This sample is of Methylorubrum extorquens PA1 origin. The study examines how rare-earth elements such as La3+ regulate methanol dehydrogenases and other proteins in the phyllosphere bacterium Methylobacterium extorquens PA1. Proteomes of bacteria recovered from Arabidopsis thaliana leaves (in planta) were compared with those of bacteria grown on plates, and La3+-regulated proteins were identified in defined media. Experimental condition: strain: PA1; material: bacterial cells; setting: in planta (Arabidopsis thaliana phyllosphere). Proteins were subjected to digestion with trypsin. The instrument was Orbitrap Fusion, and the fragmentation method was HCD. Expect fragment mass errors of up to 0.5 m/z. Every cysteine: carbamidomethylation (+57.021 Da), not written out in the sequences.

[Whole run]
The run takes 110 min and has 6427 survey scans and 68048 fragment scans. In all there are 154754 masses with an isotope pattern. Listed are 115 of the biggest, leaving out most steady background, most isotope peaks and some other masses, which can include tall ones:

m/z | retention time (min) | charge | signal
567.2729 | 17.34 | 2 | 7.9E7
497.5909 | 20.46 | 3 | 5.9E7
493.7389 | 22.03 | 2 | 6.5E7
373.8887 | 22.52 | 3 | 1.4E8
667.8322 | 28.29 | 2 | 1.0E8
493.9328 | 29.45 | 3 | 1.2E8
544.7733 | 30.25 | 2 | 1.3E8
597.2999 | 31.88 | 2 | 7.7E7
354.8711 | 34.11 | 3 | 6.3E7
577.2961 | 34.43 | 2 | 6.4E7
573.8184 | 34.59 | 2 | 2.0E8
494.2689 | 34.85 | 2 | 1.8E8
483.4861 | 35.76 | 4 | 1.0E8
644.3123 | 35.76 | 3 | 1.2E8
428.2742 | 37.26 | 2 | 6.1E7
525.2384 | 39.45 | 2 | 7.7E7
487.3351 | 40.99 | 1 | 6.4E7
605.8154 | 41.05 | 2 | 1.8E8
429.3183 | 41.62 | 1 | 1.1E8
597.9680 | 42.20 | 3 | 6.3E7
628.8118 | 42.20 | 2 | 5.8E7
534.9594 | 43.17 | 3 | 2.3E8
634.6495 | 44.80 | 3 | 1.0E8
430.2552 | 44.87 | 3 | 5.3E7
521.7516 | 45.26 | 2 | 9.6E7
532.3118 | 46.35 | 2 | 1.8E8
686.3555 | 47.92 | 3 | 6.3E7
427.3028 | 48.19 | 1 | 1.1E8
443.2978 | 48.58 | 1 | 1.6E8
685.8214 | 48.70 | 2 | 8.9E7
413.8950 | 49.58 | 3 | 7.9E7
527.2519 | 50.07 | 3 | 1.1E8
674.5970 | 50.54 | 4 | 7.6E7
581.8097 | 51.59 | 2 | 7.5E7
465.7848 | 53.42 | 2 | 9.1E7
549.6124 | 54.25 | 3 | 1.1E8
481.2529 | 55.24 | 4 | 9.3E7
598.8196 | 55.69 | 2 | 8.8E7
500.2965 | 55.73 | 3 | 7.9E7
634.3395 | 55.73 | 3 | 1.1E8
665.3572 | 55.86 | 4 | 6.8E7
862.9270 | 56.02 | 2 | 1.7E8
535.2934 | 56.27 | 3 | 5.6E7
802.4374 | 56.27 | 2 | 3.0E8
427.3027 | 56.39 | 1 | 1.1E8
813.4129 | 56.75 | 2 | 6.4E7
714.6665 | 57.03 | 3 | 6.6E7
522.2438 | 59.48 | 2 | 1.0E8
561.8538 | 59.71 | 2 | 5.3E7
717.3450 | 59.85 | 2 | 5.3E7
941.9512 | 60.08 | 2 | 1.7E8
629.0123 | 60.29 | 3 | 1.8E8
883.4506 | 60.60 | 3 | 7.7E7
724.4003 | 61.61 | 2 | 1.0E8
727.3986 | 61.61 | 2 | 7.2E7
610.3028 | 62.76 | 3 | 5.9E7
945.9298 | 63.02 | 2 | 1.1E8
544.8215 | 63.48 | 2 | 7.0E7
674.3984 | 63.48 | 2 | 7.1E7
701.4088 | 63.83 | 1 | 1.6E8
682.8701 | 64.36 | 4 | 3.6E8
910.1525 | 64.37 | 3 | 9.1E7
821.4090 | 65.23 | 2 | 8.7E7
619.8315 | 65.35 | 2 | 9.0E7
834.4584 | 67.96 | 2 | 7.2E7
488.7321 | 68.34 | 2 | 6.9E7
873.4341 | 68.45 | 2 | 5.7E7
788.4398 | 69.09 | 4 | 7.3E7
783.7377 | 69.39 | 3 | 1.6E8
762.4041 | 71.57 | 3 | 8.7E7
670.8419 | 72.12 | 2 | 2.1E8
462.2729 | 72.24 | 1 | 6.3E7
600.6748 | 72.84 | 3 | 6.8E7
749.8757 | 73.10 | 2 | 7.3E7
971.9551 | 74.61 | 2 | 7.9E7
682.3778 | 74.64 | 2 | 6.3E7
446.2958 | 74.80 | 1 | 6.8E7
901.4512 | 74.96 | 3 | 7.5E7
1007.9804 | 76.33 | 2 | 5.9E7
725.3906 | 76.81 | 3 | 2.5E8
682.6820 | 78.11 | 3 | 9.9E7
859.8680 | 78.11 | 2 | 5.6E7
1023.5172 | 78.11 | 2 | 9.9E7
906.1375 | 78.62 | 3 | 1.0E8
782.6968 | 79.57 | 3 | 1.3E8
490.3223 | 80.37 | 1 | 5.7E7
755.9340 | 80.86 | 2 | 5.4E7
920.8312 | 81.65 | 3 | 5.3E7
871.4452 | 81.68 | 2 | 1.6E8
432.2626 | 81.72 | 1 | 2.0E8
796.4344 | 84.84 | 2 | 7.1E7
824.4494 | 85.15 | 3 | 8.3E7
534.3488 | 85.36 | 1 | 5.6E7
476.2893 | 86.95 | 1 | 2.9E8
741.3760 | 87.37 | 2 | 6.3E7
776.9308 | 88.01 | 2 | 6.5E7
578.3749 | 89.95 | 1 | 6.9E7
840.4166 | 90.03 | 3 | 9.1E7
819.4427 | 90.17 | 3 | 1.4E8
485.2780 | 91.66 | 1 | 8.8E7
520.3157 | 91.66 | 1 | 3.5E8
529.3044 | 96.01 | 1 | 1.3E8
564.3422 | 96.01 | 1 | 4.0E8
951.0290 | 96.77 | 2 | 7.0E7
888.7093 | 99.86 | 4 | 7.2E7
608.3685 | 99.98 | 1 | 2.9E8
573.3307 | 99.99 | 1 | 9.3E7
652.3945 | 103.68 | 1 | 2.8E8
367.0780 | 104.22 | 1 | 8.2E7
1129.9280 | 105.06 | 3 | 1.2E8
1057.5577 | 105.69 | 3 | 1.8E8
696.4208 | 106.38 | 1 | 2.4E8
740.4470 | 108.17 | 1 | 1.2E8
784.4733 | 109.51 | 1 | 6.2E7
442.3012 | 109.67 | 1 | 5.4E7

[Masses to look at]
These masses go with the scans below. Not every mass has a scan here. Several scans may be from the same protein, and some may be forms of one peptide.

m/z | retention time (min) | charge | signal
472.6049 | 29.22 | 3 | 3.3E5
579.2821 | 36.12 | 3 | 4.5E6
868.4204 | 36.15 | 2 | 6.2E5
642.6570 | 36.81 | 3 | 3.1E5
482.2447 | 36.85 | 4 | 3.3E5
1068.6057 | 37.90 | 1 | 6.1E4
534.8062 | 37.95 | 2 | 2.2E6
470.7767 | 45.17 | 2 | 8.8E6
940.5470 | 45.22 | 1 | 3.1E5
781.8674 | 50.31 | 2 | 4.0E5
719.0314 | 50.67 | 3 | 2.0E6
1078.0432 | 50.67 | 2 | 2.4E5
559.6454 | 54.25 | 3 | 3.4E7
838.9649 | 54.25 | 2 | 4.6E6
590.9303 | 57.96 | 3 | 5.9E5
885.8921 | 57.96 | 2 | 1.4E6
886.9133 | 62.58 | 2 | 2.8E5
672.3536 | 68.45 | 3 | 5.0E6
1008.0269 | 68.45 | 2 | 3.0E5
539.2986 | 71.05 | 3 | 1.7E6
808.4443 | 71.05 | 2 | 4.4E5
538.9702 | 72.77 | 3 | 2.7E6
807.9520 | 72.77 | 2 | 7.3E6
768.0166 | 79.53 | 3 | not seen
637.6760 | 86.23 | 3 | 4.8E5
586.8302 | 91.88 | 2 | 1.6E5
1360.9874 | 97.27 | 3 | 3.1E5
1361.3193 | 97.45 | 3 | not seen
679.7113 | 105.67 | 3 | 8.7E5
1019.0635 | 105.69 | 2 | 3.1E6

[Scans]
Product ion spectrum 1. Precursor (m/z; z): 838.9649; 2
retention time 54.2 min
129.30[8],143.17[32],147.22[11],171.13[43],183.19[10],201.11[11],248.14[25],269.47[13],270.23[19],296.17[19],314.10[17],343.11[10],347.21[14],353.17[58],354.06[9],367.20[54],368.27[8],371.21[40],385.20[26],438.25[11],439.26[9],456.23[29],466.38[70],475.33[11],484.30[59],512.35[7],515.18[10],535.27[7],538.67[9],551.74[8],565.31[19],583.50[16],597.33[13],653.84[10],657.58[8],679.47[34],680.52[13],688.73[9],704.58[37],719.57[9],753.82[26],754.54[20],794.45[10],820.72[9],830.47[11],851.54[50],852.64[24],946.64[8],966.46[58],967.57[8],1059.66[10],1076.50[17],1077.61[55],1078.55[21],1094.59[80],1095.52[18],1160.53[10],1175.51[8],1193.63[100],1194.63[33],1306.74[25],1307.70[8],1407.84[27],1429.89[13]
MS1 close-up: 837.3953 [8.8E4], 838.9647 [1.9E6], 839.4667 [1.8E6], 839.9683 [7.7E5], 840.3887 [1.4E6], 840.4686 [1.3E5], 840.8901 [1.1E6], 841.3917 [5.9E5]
Proposed peptide: AVVTLVQDGDGFKVTK
Match probability: 99%
Other candidates: none in contention
Matched peaks: 147.22 [y1]; 248.14 [y2]; 347.21 [y3]; 475.33 [y4]; 679.47 [y6]; 794.45 [y7]; 851.54 [y8]; 966.46 [y9]; 1094.59 [y10]; 1193.63 [y11]; 597.33 [y11(2+)]; 1306.74 [y12]; 653.84 [y12(2+)]; 1407.84 [y13]; 704.58 [y13(2+)]; 171.13 [b2]; 270.23 [b3]; 371.21 [b4]; 484.30 [b5]; 583.50 [b6]; 1429.89 [b14]; 129.30 [y1-18]; 1076.50 [y10-18]; 1175.51 [y11-18]; 353.17 [b4-18]; 466.38 [b5-18]; 565.31 [b6-18]; 143.17 [a2]; 456.23 [a5]; 354.06 [b4-18 isotope]; 680.52 [y6 isotope]; 852.64 [y8 isotope]; 967.57 [y9 isotope]; 1095.52 [y10 isotope]; 1194.63 [y11 isotope]; 1307.70 [y12 isotope]

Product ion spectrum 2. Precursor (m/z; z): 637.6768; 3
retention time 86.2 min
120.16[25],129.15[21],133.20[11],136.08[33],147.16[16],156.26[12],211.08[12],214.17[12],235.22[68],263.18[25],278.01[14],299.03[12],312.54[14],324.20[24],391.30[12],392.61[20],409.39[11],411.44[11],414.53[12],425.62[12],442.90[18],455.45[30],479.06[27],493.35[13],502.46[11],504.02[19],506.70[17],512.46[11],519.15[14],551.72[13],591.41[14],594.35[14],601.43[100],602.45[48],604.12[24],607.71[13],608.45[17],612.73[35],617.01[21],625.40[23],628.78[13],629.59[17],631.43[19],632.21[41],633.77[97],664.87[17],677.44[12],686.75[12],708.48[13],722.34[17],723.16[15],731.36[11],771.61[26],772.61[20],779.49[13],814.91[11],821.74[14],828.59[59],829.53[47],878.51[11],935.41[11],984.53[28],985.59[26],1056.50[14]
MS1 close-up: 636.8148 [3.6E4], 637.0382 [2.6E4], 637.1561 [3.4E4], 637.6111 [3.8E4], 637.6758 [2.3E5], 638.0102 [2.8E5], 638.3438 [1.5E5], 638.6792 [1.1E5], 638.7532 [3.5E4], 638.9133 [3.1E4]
Proposed peptide: YVAKDMFEVGGIPLLMK
Match probability: 99%
Other candidates: none in contention
Matched peaks: 147.16 [y1]; 391.30 [y3]; 601.43 [y5]; 771.61 [y7]; 828.59 [y8]; 263.18 [b2]; 708.48 [b6]; 984.53 [b8]; 129.15 [y1-18]; 235.22 [a2]; 120.16 [immonium F]; 136.08 [immonium Y]

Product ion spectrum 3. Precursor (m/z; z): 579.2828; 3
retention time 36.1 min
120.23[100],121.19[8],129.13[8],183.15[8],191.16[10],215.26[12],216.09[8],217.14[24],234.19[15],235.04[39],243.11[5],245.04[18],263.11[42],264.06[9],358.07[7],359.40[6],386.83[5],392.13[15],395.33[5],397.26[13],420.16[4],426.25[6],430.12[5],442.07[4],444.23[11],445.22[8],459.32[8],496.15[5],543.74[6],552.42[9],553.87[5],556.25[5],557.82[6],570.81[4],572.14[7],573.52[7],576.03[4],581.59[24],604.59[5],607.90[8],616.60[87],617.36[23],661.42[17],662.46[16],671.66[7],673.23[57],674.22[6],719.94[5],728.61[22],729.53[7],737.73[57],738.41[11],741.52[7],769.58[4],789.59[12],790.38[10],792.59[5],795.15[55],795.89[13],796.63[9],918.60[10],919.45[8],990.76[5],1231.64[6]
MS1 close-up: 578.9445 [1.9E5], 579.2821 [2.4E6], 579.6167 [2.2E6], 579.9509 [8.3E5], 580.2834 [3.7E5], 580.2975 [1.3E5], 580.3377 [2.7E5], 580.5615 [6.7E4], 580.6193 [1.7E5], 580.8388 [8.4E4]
Proposed peptide: FDELAGNAEKGCPISK
Match probability: 99%
Other candidates: none in contention
Matched peaks: 234.19 [y2]; 444.23 [y4]; 661.42 [y6]; 789.59 [y7]; 395.33 [y7(2+)]; 918.60 [y8]; 552.42 [y10(2+)]; 1231.64 [y12]; 616.60 [y12(2+)]; 673.23 [y13(2+)]; 737.73 [y14(2+)]; 795.15 [y15(2+)]; 263.11 [b2]; 392.13 [b3]; 129.13 [y1-18]; 217.14 [y2-17]; 426.25 [y4-18]; 728.61 [y14-18(2+)]; 245.04 [b2-18]; 557.82 [b11-18(2+)]; 235.04 [a2]; 120.23 [immonium F]

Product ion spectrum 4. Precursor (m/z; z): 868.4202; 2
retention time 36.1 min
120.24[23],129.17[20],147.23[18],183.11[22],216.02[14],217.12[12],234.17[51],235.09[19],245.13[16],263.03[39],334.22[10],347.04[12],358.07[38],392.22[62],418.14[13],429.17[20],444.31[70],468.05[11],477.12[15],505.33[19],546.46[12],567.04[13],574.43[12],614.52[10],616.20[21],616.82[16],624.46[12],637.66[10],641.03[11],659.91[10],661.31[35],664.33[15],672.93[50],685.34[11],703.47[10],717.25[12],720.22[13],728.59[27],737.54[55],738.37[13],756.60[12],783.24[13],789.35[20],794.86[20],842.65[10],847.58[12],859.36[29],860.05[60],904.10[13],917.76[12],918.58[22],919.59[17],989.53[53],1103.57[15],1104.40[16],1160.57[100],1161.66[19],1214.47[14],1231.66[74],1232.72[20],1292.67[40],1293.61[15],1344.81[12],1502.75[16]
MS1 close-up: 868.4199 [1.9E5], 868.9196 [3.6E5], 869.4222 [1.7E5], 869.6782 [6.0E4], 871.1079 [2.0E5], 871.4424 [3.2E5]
The same neutral mass as scan 3, in a different charge state and at about the same time. Shared peaks include that scan's y4, y6, y7, y8, y12, y13(2+), y14(2+) and y15(2+).
Proposed peptide: FDELAGNAEKGCPISK
Match probability: 99%
Other candidates: none in contention
Matched peaks: 147.23 [y1]; 234.17 [y2]; 347.04 [y3]; 444.31 [y4]; 661.31 [y6]; 789.35 [y7]; 918.58 [y8]; 989.53 [y9]; 1103.57 [y10]; 1160.57 [y11]; 1231.66 [y12]; 1344.81 [y13]; 672.93 [y13(2+)]; 737.54 [y14(2+)]; 794.86 [y15(2+)]; 263.03 [b2]; 392.22 [b3]; 505.33 [b4]; 567.04 [b11(2+)]; 1292.67 [b12]; 1502.75 [b14]; 129.17 [y1-18]; 245.13 [b2-18]; 477.12 [a4]; 859.36 [prec-18(2+)]; 1161.66 [y11 isotope]; 1232.72 [y12 isotope]; 1293.61 [b12 isotope]

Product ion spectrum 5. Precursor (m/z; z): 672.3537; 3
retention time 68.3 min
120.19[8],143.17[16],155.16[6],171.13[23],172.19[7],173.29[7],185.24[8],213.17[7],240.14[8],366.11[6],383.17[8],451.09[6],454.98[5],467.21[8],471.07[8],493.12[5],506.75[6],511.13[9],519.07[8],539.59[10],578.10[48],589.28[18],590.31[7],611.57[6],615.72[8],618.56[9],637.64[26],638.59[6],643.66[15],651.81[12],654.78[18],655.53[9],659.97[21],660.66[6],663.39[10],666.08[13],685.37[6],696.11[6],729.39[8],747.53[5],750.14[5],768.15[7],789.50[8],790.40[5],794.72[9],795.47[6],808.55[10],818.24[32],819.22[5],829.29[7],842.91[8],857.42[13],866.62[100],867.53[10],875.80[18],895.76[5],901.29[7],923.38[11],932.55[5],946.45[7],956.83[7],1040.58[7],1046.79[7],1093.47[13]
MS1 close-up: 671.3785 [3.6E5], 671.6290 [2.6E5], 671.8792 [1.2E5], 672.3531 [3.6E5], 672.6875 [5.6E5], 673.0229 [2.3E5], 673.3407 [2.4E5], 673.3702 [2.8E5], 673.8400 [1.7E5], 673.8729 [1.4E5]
Proposed peptide: AVIPGIDGAKFDELAGNAEK
Match probability: 90%
Other candidates: none in contention
Matched peaks: 589.28 [y6]; 946.45 [y9]; 1093.47 [y10]; 611.57 [y11(2+)]; 789.50 [y15(2+)]; 818.24 [y16(2+)]; 866.62 [y17(2+)]; 578.10 [y17(3+)]; 923.38 [y18(2+)]; 171.13 [b2]; 685.37 [y7-17]; 857.42 [y17-18(2+)]; 143.17 [a2]; 120.19 [immonium F]; 590.31 [y6 isotope]

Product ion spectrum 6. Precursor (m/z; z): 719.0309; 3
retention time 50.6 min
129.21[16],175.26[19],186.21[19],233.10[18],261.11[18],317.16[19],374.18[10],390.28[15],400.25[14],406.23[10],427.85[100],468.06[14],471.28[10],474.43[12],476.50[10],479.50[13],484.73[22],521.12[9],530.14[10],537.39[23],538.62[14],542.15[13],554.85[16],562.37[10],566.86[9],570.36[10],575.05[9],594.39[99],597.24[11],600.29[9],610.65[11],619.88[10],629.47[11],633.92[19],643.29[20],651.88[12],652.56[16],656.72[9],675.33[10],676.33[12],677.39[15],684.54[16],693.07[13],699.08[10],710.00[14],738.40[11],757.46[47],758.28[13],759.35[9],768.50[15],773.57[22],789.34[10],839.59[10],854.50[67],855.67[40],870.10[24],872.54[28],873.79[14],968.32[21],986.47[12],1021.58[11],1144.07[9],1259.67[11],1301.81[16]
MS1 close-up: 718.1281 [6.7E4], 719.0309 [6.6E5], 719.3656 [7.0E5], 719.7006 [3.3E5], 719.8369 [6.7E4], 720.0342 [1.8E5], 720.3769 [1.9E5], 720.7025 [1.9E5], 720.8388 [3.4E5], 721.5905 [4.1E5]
Proposed peptide: GKITTQSGVLSDNPYGFNTR
Match probability: 99%
Other candidates: none in contention
Matched peaks: 175.26 [y1]; 390.28 [y3]; 537.39 [y4]; 594.39 [y5]; 757.46 [y6]; 854.50 [y7]; 427.85 [y7(2+)]; 186.21 [b2]; 400.25 [b4]; 629.47 [b6]; 773.57 [b8]; 872.54 [b9]; 1301.81 [b13]; 758.28 [y6 isotope]; 855.67 [y7 isotope]

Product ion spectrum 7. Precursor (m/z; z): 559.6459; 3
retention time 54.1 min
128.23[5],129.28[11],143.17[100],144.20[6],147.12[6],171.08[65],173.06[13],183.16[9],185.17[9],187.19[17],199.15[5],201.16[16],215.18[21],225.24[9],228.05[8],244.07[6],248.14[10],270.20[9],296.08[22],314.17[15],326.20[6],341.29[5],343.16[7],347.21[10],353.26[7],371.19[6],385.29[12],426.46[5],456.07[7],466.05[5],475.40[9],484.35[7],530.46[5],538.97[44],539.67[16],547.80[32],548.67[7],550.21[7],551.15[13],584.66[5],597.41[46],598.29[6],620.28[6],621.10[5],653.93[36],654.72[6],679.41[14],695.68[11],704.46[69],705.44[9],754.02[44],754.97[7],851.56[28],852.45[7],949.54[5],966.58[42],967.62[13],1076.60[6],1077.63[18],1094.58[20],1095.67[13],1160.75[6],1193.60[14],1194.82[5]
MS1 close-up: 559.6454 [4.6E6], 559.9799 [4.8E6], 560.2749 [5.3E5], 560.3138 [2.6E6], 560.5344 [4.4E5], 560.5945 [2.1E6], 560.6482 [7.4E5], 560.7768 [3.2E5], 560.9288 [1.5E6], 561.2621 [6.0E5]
Same neutral mass as scan 1, in a different charge state and at about the same time. The peaks in common include scan 1's y6, y8, y9, y10, y11, y11(2+), y12(2+) and y13(2+).
Proposed peptide: AVVTLVQDGDGFKVTK
Match probability: 99%
Other candidates: none in contention
Matched peaks: 147.12 [y1]; 248.14 [y2]; 347.21 [y3]; 475.40 [y4]; 679.41 [y6]; 851.56 [y8]; 426.46 [y8(2+)]; 966.58 [y9]; 1094.58 [y10]; 547.80 [y10(2+)]; 1193.60 [y11]; 597.41 [y11(2+)]; 653.93 [y12(2+)]; 704.46 [y13(2+)]; 754.02 [y14(2+)]; 171.08 [b2]; 270.20 [b3]; 371.19 [b4]; 484.35 [b5]; 949.54 [y9-17]; 1076.60 [y10-18]; 538.97 [y10-18(2+)]; 353.26 [b4-18]; 143.17 [a2]; 852.45 [y8 isotope]; 967.62 [y9 isotope]; 1095.67 [y10 isotope]

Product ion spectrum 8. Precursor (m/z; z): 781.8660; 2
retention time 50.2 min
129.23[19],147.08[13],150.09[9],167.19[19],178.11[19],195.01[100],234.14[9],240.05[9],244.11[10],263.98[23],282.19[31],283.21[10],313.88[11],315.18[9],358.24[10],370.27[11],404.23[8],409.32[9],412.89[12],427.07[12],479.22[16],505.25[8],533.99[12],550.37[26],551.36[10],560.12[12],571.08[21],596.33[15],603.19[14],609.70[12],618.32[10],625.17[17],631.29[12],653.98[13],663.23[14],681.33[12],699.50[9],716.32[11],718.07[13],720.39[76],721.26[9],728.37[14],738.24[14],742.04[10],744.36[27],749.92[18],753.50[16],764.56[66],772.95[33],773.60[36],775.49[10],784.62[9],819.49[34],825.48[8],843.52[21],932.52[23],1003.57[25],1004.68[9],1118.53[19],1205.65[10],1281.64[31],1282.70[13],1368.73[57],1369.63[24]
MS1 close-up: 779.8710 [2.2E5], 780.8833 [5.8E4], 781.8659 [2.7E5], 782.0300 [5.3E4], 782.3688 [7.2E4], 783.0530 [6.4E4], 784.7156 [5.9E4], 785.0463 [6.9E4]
Proposed peptide: GHSYDALVGLAGCDK
Match probability: 99%
Other candidates: none in contention
Matched peaks: 147.08 [y1]; 479.22 [y4]; 550.37 [y5]; 663.23 [y6]; 720.39 [y7]; 819.49 [y8]; 932.52 [y9]; 1003.57 [y10]; 1118.53 [y11]; 1281.64 [y12]; 1368.73 [y13]; 753.50 [y14(2+)]; 195.01 [b2]; 282.19 [b3]; 631.29 [b6]; 744.36 [b7]; 843.52 [b8]; 129.23 [y1-18]; 404.23 [y3-18]; 825.48 [b8-18]; 167.19 [a2]; 560.12 [b5 or y11(2+)]; 772.95 [prec-18(2+)]; 551.36 [y5 isotope]; 721.26 [y7 isotope]; 1004.68 [y10 isotope]; 1282.70 [y12 isotope]; 1369.63 [y13 isotope]

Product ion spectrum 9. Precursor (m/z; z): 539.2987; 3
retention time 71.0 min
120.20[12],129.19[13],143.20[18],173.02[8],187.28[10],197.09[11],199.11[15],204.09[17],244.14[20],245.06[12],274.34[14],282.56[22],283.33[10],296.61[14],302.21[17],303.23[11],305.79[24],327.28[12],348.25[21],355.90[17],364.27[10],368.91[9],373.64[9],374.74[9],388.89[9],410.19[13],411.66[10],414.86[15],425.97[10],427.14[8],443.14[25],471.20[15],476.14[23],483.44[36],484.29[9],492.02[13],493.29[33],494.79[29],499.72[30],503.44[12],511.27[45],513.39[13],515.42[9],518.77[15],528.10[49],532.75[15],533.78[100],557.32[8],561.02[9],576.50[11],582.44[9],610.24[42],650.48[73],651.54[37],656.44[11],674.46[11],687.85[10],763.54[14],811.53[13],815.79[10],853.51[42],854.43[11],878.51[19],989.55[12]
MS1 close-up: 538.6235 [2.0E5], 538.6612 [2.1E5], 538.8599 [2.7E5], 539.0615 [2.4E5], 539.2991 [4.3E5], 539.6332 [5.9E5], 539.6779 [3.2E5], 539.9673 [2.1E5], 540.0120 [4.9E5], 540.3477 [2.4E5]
Proposed peptide: GRPVTVQDLFEAVGK
Match probability: 99%
Other candidates: none in contention
Matched peaks: 204.09 [y2]; 303.23 [y3]; 650.48 [y6]; 763.54 [y7]; 878.51 [y8]; 410.19 [b4]; 511.27 [b5]; 610.24 [b6]; 305.79 [b6(2+)]; 853.51 [b8]; 557.32 [b10(2+)]; 989.55 [y9-17]; 197.09 [b2-17]; 493.29 [b5-18]; 120.20 [immonium F]; 651.54 [y6 isotope]; 854.43 [b8 isotope]

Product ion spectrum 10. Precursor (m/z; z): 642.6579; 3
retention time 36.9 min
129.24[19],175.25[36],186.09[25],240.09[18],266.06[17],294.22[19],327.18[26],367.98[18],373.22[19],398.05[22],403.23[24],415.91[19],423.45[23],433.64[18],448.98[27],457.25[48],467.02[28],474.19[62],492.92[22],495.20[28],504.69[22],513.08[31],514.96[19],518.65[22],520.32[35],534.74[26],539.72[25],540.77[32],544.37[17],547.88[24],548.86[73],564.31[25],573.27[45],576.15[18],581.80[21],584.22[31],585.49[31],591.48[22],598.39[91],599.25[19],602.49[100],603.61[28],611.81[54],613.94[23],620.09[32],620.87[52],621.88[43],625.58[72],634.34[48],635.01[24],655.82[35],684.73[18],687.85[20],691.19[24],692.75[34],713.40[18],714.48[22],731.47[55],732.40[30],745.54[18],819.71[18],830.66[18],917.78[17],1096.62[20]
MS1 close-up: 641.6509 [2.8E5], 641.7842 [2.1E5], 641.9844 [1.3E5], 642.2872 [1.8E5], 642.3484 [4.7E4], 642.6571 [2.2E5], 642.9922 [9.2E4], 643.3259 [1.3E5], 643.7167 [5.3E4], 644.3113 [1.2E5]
Proposed peptide: LKTHEEGTEAVEQALDR
Match probability: 99%
Other candidates: none in contention
Matched peaks: 175.25 [y1]; 403.23 [y3]; 474.19 [y4]; 602.49 [y5]; 731.47 [y6]; 830.66 [y7]; 415.91 [y7(2+)]; 448.98 [b8(2+)]; 1096.62 [b10]; 548.86 [b10(2+)]; 598.39 [b11(2+)]; 713.40 [y6-18]; 714.48 [y6-17]; 591.48 [b5-18]; 603.61 [y5 isotope]; 732.40 [y6 isotope]

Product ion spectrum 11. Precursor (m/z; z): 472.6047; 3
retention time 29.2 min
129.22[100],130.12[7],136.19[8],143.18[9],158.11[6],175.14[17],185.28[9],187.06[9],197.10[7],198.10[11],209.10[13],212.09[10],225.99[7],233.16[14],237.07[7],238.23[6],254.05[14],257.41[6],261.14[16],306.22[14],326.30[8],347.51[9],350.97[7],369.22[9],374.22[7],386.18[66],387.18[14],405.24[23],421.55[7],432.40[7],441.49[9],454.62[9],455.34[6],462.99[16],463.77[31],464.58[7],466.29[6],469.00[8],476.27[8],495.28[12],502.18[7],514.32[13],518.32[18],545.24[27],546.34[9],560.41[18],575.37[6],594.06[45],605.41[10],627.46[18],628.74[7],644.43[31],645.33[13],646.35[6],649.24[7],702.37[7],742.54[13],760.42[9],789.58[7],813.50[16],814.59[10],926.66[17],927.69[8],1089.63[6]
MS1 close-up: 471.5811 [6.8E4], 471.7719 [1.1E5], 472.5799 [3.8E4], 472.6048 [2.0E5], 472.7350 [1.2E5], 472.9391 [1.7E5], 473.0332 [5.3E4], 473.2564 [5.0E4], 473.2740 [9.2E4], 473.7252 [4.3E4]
Proposed peptide: KTPYIADLKPGGR
Match probability: 99%
Other candidates: none in contention
Matched peaks: 175.14 [y1]; 386.18 [y4]; 514.32 [y5]; 627.46 [y6]; 742.54 [y7]; 813.50 [y8]; 926.66 [y9]; 463.77 [y9(2+)]; 1089.63 [y10]; 545.24 [y10(2+)]; 594.06 [y11(2+)]; 644.43 [y12(2+)]; 789.58 [b7]; 158.11 [y1-17]; 369.22 [y4-17]; 212.09 [b2-18]; 575.37 [a5]; 136.19 [immonium Y]; 387.18 [y4 isotope]; 814.59 [y8 isotope]; 927.69 [y9 isotope]

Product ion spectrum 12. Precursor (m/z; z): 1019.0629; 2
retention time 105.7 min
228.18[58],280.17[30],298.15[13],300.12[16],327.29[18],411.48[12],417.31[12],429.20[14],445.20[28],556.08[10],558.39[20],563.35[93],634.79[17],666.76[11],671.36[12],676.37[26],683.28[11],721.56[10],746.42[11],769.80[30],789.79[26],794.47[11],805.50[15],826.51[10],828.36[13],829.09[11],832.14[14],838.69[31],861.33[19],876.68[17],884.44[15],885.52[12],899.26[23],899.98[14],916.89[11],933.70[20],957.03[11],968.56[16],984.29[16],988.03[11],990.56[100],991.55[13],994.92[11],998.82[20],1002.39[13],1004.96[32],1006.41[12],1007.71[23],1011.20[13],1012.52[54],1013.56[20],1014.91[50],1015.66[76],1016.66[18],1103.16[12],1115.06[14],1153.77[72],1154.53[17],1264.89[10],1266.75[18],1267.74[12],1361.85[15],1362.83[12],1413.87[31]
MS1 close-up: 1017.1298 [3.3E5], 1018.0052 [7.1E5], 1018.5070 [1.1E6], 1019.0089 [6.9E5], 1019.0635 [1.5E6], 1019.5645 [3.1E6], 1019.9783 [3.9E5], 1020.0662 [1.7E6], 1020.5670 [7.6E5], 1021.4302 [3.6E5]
Proposed peptide: LNVPSIFIYGGSILPGSFR
Match probability: 99%
Other candidates: none in contention
Matched peaks: 563.35 [y5]; 676.37 [y6]; 876.68 [y8]; 933.70 [y9]; 990.56 [y10]; 1153.77 [y11]; 1266.75 [y12]; 1413.87 [y13]; 228.18 [b2]; 327.29 [b3]; 1361.85 [b13]; 991.55 [y10 isotope]; 1267.74 [y12 isotope]; 1362.83 [b13 isotope]

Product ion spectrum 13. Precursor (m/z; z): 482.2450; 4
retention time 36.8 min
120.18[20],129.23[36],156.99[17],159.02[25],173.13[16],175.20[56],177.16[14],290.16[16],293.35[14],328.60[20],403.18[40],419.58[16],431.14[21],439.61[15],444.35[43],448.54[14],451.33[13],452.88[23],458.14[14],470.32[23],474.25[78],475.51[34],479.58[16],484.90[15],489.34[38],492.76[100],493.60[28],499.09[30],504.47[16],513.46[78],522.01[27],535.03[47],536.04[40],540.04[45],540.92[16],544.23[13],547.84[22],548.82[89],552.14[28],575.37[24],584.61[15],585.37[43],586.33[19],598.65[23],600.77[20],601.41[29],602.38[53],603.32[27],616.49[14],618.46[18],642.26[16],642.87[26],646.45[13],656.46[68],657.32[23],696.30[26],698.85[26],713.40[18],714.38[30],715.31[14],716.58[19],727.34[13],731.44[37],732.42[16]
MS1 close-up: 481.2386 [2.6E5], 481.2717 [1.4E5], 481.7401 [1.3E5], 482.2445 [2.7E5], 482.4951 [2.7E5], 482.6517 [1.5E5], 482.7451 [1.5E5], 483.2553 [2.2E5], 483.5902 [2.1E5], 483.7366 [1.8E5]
Same neutral mass as scan 10, at another charge and at about the same time. Shared peaks include scan 10's b10(2+), y1, y3, y4, y5 and y6.
Proposed peptide: LKTHEEGTEAVEQALDR
Match probability: 99%
Other candidates: none in contention
Matched peaks: 175.20 [y1]; 290.16 [y2]; 403.18 [y3]; 474.25 [y4]; 602.38 [y5]; 731.44 [y6]; 451.33 [y8(2+)]; 513.46 [b9(2+)]; 548.82 [b10(2+)]; 713.40 [y6-18]; 714.38 [y6-17]; 603.32 [y5 isotope]; 715.31 [y6-17 isotope]; 732.42 [y6 isotope]

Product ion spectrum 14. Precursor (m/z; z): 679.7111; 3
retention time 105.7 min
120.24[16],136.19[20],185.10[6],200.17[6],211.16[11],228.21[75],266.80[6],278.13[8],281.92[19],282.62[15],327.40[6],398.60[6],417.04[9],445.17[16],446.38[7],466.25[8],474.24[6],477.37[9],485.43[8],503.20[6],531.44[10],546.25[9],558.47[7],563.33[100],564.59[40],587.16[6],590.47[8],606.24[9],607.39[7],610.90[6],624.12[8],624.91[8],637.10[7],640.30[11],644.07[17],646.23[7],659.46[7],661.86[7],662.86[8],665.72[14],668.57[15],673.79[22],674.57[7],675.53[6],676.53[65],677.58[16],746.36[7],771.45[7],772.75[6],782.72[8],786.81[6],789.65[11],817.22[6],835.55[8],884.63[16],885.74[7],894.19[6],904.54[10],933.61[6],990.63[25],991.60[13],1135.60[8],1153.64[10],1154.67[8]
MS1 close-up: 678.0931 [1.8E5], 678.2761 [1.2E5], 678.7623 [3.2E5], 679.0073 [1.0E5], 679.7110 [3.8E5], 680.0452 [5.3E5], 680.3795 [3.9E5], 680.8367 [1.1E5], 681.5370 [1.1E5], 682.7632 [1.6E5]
The same neutral mass as scan 12, at another charge and at about the same time. Recurring here: scan 12's b2, b3, y5, y6, y9, y10 and y11.
Proposed peptide: LNVPSIFIYGGSILPGSFR
Match probability: 99%
Other candidates: none in contention
Matched peaks: 466.25 [y4]; 563.33 [y5]; 676.53 [y6]; 789.65 [y7]; 933.61 [y9]; 990.63 [y10]; 1153.64 [y11]; 228.21 [b2]; 327.40 [b3]; 884.63 [b8]; 659.46 [y6-17]; 211.16 [b2-17]; 200.17 [a2]; 624.91 [b12(2+) or y12-18(2+)]; 673.79 [prec-18(3+)]; 120.24 [immonium F]; 136.19 [immonium Y]; 677.58 [y6 isotope]; 885.74 [b8 isotope]; 991.60 [y10 isotope]; 1154.67 [y11 isotope]

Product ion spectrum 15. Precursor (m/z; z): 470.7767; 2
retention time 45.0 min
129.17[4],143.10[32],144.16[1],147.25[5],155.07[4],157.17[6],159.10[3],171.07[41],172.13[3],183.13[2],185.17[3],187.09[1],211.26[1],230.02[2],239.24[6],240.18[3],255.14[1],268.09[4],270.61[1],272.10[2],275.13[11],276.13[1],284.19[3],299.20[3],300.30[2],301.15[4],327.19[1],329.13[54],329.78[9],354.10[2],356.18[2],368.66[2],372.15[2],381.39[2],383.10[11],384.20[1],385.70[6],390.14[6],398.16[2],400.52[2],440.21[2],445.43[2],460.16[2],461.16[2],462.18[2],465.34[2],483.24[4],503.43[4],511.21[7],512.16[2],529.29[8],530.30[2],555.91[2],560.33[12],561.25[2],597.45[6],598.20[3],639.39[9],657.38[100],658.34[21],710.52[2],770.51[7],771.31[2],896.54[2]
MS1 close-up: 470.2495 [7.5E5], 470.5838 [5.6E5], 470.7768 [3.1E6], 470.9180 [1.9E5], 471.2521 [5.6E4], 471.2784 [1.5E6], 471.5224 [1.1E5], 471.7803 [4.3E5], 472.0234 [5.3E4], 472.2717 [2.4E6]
Against scan 5, this peptide measures about 1074.50 Da lighter. Shared peaks include scan 5's b2. Moved by the same mass, divided by the ion's charge: scan 5's y17(2+) to 329.13 (y7(2+) here), y18(2+) to 385.70 (y8(2+) here).
Proposed peptide: AVIPGIDGAK
Match probability: 99%
Other candidates: none in contention
Matched peaks: 147.25 [y1]; 275.13 [y3]; 390.14 [y4]; 503.43 [y5]; 560.33 [y6]; 657.38 [y7]; 329.13 [y7(2+)]; 770.51 [y8]; 385.70 [y8(2+)]; 171.07 [b2]; 284.19 [b3]; 129.17 [y1-18]; 639.39 [y7-18]; 143.10 [a2]; 561.25 [y6 isotope]; 658.34 [y7 isotope]

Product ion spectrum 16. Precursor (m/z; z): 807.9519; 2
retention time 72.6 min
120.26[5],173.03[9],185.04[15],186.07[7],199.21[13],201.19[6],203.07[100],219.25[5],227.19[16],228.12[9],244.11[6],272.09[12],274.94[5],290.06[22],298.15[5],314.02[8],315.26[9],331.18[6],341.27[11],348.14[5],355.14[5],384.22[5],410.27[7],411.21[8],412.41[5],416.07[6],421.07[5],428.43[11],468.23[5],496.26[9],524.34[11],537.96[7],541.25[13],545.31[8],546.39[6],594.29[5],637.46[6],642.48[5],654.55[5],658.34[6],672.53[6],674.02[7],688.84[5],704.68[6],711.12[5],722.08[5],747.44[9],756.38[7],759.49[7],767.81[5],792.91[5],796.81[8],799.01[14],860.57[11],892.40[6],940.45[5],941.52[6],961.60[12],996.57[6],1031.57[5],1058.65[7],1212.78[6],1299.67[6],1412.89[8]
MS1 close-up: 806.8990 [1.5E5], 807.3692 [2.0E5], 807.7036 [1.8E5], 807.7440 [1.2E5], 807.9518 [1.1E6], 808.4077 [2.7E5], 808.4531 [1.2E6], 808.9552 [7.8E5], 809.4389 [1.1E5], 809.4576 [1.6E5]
Proposed peptide: LLNAEITLDKTLSPS
Match probability: 99%
Other candidates: none in contention
Matched peaks: 203.07 [y2]; 290.06 [y3]; 747.44 [y7]; 860.57 [y8]; 961.60 [y9]; 537.96 [y10(2+)]; 227.19 [b2]; 341.27 [b3]; 541.25 [b5]; 1212.78 [b11]; 1412.89 [b13]; 185.04 [y2-18]; 272.09 [y3-18]; 524.34 [b5-17]; 637.46 [b6-17]; 199.21 [a2]; 384.22 [a4]; 799.01 [prec-18(2+)]

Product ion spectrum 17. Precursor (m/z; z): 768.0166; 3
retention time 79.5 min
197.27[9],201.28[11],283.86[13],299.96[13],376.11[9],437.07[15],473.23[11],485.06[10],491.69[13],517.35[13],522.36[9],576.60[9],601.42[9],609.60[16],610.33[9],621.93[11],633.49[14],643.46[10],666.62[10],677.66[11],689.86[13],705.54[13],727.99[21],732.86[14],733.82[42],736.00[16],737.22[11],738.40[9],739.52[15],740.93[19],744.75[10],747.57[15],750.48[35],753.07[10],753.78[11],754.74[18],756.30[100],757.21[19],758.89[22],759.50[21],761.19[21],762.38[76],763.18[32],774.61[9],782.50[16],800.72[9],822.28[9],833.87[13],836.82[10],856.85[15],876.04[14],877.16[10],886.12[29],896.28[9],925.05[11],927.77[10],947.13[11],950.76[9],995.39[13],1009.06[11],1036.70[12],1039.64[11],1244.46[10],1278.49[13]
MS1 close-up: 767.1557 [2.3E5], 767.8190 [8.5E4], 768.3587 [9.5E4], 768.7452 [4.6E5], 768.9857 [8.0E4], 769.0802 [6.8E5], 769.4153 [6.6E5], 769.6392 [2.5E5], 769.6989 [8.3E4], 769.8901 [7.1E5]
Proposed peptide: unassigned

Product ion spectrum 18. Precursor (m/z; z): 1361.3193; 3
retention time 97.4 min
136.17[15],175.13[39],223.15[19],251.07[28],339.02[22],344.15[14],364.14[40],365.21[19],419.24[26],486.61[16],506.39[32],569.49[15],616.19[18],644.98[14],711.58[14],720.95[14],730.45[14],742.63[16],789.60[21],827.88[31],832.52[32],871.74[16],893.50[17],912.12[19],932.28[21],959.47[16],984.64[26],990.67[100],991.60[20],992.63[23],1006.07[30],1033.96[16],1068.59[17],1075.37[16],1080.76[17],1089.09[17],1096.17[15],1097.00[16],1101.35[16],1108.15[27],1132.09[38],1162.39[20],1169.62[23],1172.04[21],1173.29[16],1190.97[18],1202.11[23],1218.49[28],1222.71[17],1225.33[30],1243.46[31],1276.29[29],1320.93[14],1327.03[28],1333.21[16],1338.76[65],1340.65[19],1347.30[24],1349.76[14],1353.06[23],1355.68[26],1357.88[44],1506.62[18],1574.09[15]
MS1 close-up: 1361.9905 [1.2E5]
Proposed peptide: SYLYAMGLTTEQIHQPLVGVASCWNEAAPCNISLMR selected as M+1
Match probability: 65%
Other candidates: SYLYAMGLTTEQIHQPLVGVASCWN(+0.98)EAAPCNISLMR [10%]; another sequence or form [25%]
Matched peaks under the best match: 175.13 [y1]; 419.24 [y3]; 506.39 [y4]; 893.50 [y7]; 990.67 [y8]; 1173.29 [y21(2+)]; 251.07 [b2]; 364.14 [b3]; 1340.65 [b12-18]; 223.15 [a2]; 136.17 [immonium Y]; 991.60 [y8 isotope]

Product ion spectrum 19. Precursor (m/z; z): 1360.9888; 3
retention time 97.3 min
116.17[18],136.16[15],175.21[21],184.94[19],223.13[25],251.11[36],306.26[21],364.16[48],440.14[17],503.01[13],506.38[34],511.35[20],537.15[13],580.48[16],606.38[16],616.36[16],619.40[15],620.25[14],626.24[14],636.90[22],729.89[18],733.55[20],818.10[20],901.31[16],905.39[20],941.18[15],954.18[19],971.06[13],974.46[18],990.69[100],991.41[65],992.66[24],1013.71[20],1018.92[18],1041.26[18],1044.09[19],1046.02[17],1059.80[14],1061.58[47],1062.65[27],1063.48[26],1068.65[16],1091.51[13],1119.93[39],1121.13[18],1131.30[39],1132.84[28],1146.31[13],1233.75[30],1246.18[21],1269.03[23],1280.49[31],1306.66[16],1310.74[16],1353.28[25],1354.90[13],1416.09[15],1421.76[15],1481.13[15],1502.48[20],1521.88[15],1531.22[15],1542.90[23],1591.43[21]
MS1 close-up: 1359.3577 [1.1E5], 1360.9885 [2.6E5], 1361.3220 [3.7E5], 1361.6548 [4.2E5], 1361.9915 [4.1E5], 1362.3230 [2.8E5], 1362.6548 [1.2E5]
Proposed peptide: SYLYAMGLTTEQIHQPLVGVASCWNEAAPCNISLMR
Match probability: 90%
Other candidates: none in contention
Matched peaks: 175.21 [y1]; 306.26 [y2]; 506.38 [y4]; 619.40 [y5]; 733.55 [y6]; 990.69 [y8]; 1061.58 [y9]; 1132.84 [y10]; 1018.92 [y18(2+)]; 251.11 [b2]; 364.16 [b3]; 974.46 [b17(2+)]; 580.48 [b5-18]; 223.13 [a2]; 136.16 [immonium Y]; 1062.65 [y9 isotope]

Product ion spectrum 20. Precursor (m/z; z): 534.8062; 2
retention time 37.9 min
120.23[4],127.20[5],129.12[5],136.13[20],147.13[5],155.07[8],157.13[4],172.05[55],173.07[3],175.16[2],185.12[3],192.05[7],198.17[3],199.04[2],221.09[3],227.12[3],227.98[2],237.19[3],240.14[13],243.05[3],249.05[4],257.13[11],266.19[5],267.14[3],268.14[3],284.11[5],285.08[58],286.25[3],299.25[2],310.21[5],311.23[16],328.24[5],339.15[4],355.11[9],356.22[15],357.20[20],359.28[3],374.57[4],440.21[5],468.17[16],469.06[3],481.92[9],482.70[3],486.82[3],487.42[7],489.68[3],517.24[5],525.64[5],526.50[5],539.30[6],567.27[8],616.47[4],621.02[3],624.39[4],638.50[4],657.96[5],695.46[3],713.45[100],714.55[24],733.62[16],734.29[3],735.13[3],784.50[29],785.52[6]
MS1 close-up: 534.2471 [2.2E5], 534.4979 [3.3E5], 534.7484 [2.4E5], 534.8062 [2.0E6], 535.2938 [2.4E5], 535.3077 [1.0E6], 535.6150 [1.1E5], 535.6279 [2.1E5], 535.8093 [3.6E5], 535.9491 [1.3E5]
Proposed peptide: GNLAPEGAIVK
Match probability: 99%
Other candidates: none in contention
Matched peaks: 147.13 [y1]; 359.28 [y3]; 487.42 [y5]; 616.47 [y6]; 713.45 [y7]; 357.20 [y7(2+)]; 784.50 [y8]; 172.05 [b2]; 285.08 [b3]; 356.22 [b4]; 129.12 [y1-18]; 695.46 [y7-18]; 155.07 [b2-17]; 339.15 [b4-17]; 257.13 [a3]; 328.24 [a4]; 714.55 [y7 isotope]; 785.52 [y8 isotope]

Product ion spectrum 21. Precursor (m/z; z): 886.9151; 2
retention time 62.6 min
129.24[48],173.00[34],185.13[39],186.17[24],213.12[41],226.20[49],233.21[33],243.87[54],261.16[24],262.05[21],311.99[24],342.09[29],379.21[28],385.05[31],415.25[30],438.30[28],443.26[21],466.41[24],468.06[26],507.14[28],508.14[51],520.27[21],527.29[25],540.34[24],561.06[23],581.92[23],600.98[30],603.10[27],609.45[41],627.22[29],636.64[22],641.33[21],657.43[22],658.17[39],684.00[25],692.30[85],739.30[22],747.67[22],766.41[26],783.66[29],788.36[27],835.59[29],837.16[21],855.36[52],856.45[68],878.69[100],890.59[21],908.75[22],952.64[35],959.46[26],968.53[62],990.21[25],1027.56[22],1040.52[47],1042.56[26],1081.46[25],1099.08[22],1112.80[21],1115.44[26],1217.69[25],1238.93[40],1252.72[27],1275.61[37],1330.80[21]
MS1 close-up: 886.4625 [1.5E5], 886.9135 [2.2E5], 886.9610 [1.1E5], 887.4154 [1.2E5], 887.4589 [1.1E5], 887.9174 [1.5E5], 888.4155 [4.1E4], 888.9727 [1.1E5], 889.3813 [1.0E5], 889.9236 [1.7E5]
Proposed peptide: EMLSTTAALYGQGMGDK
Match probability: 90%
Other candidates: none in contention
Matched peaks: 507.14 [y5]; 692.30 [y7]; 855.36 [y8]; 968.53 [y9]; 520.27 [y10(2+)]; 261.16 [b2]; 1081.46 [b10]; 129.24 [y1-18]; 443.26 [b4-18]; 233.21 [a2]

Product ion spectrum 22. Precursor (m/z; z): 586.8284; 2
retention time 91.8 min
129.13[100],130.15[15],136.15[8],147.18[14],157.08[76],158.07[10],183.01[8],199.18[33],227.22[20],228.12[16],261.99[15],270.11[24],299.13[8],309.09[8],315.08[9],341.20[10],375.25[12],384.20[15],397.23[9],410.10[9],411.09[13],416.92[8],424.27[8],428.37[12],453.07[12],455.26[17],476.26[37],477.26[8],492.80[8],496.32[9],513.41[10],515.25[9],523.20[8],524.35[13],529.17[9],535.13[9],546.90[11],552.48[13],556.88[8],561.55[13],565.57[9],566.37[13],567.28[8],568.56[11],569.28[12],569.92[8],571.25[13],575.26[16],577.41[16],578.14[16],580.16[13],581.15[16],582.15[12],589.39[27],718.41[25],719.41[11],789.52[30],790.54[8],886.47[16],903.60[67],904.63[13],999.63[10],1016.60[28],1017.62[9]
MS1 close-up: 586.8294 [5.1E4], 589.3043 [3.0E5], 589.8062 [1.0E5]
Proposed peptide: (+43.01)-LLNAEITLDK
Match probability: 90%
Other candidates: none in contention
Matched peaks: 147.18 [y1]; 375.25 [y3]; 476.26 [y4]; 589.39 [y5]; 718.41 [y6]; 789.52 [y7]; 903.60 [y8]; 1016.60 [y9]; 157.08 [b1]; 270.11 [b2]; 384.20 [b3]; 455.26 [b4]; 886.47 [y8-17]; 566.37 [b5-18]; 129.13 [a1]; 477.26 [y4 isotope]; 719.41 [y6 isotope]; 790.54 [y7 isotope]; 904.63 [y8 isotope]; 1017.62 [y9 isotope]

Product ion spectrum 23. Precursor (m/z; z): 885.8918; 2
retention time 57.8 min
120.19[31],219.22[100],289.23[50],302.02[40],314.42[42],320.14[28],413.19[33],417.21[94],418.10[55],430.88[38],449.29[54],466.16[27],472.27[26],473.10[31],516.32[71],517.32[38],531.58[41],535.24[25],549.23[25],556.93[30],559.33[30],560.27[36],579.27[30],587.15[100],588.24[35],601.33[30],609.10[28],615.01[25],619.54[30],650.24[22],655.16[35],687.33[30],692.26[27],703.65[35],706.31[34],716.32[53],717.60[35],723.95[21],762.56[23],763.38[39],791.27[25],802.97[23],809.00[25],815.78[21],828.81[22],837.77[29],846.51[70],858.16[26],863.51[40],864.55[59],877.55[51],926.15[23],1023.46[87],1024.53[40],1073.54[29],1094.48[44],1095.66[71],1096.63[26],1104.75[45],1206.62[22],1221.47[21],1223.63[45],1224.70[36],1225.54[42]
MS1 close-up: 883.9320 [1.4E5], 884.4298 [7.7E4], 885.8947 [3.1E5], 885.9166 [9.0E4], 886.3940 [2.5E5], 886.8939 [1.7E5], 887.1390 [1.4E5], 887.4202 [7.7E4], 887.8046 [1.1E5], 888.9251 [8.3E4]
Proposed peptide: VFDGEEACFEAVQNR
Match probability: 99%
Other candidates: none in contention
Matched peaks: 289.23 [y2]; 417.21 [y3]; 516.32 [y4]; 716.32 [y6]; 863.51 [y7]; 1023.46 [y8]; 1094.48 [y9]; 1223.63 [y10]; 219.22 [a2]; 120.19 [immonium F]; 1024.53 [y8 isotope]; 1224.70 [y10 isotope]

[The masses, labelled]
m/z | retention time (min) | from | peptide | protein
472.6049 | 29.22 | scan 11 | KTPYIADLKPGGR | ilvD
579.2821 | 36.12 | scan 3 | FDELAGNAEKGCPISK | OsmC family protein (A0AAX3WQ73)
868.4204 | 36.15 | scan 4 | FDELAGNAEKGCPISK | OsmC family protein (A0AAX3WQ73)
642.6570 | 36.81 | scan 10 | LKTHEEGTEAVEQALDR | Uncharacterized protein (A0A2N9ARH2)
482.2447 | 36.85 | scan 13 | LKTHEEGTEAVEQALDR | Uncharacterized protein (A0A2N9ARH2)
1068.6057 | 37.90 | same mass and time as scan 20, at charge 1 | GNLAPEGAIVK | ilvD
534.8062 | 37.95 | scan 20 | GNLAPEGAIVK | ilvD
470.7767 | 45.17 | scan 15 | AVIPGIDGAK | OsmC family protein (A0AAX3WQ73)
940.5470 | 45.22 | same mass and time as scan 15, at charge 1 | AVIPGIDGAK | OsmC family protein (A0AAX3WQ73)
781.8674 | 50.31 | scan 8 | GHSYDALVGLAGCDK | ilvD
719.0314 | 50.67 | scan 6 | GKITTQSGVLSDNPYGFNTR | OsmC family protein (A0AAX3WQ73)
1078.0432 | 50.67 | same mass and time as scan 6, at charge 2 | GKITTQSGVLSDNPYGFNTR | OsmC family protein (A0AAX3WQ73)
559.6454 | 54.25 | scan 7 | AVVTLVQDGDGFKVTK | OsmC family protein (A0AAX3WQ73)
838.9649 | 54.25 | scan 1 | AVVTLVQDGDGFKVTK | OsmC family protein (A0AAX3WQ73)
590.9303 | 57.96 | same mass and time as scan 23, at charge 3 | VFDGEEACFEAVQNR | ilvD
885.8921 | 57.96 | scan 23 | VFDGEEACFEAVQNR | ilvD
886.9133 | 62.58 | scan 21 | EMLSTTAALYGQGMGDK | ilvD
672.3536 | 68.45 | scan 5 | AVIPGIDGAKFDELAGNAEK | OsmC family protein (A0AAX3WQ73)
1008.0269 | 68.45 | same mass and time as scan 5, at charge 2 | AVIPGIDGAKFDELAGNAEK | OsmC family protein (A0AAX3WQ73)
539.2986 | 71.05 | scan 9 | GRPVTVQDLFEAVGK | ilvD
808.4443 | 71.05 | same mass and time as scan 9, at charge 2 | GRPVTVQDLFEAVGK | ilvD
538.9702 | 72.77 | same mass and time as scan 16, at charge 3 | LLNAEITLDKTLSPS | a variant or close relative of OsmC family protein (A0AAX3WQ73)
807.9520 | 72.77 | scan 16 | LLNAEITLDKTLSPS | a variant or close relative of OsmC family protein (A0AAX3WQ73)
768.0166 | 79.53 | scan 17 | unknown | -
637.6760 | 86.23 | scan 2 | YVAKDMFEVGGIPLLMK | ilvD
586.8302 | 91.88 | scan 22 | (+43.01)-LLNAEITLDK | OsmC family protein (A0AAX3WQ73)
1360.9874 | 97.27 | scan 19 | SYLYAMGLTTEQIHQPLVGVASCWNEAAPCNISLMR | ilvD
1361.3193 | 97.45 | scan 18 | SYLYAMGLTTEQIHQPLVGVASCWNEAAPCNISLMR selected as M+1 (uncertain) | ilvD, if the peptide is right
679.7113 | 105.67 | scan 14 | LNVPSIFIYGGSILPGSFR | ilvD
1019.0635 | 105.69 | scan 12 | LNVPSIFIYGGSILPGSFR | ilvD

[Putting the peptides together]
- Scans 1, 3, 4, 5, 6, 7, 15, 16 and 22: 7 peptides of OsmC family protein (KEC54_12980, A0AAX3WQ73, Methylorubrum extorquens) or of its close relatives.
- Scans 2, 8, 9, 11, 12, 14, 19, 20, 21 and 23: 9 peptides of Dihydroxy-acid dehydratase (ilvD, A0A1P8QVI2, Methylorubrum extorquens). These scans cover residues 27-62, 117-131, 143-176, 306-335, 389-399, 416-430 and 453-469 of its 576 residues. Scan 18 may belong here too.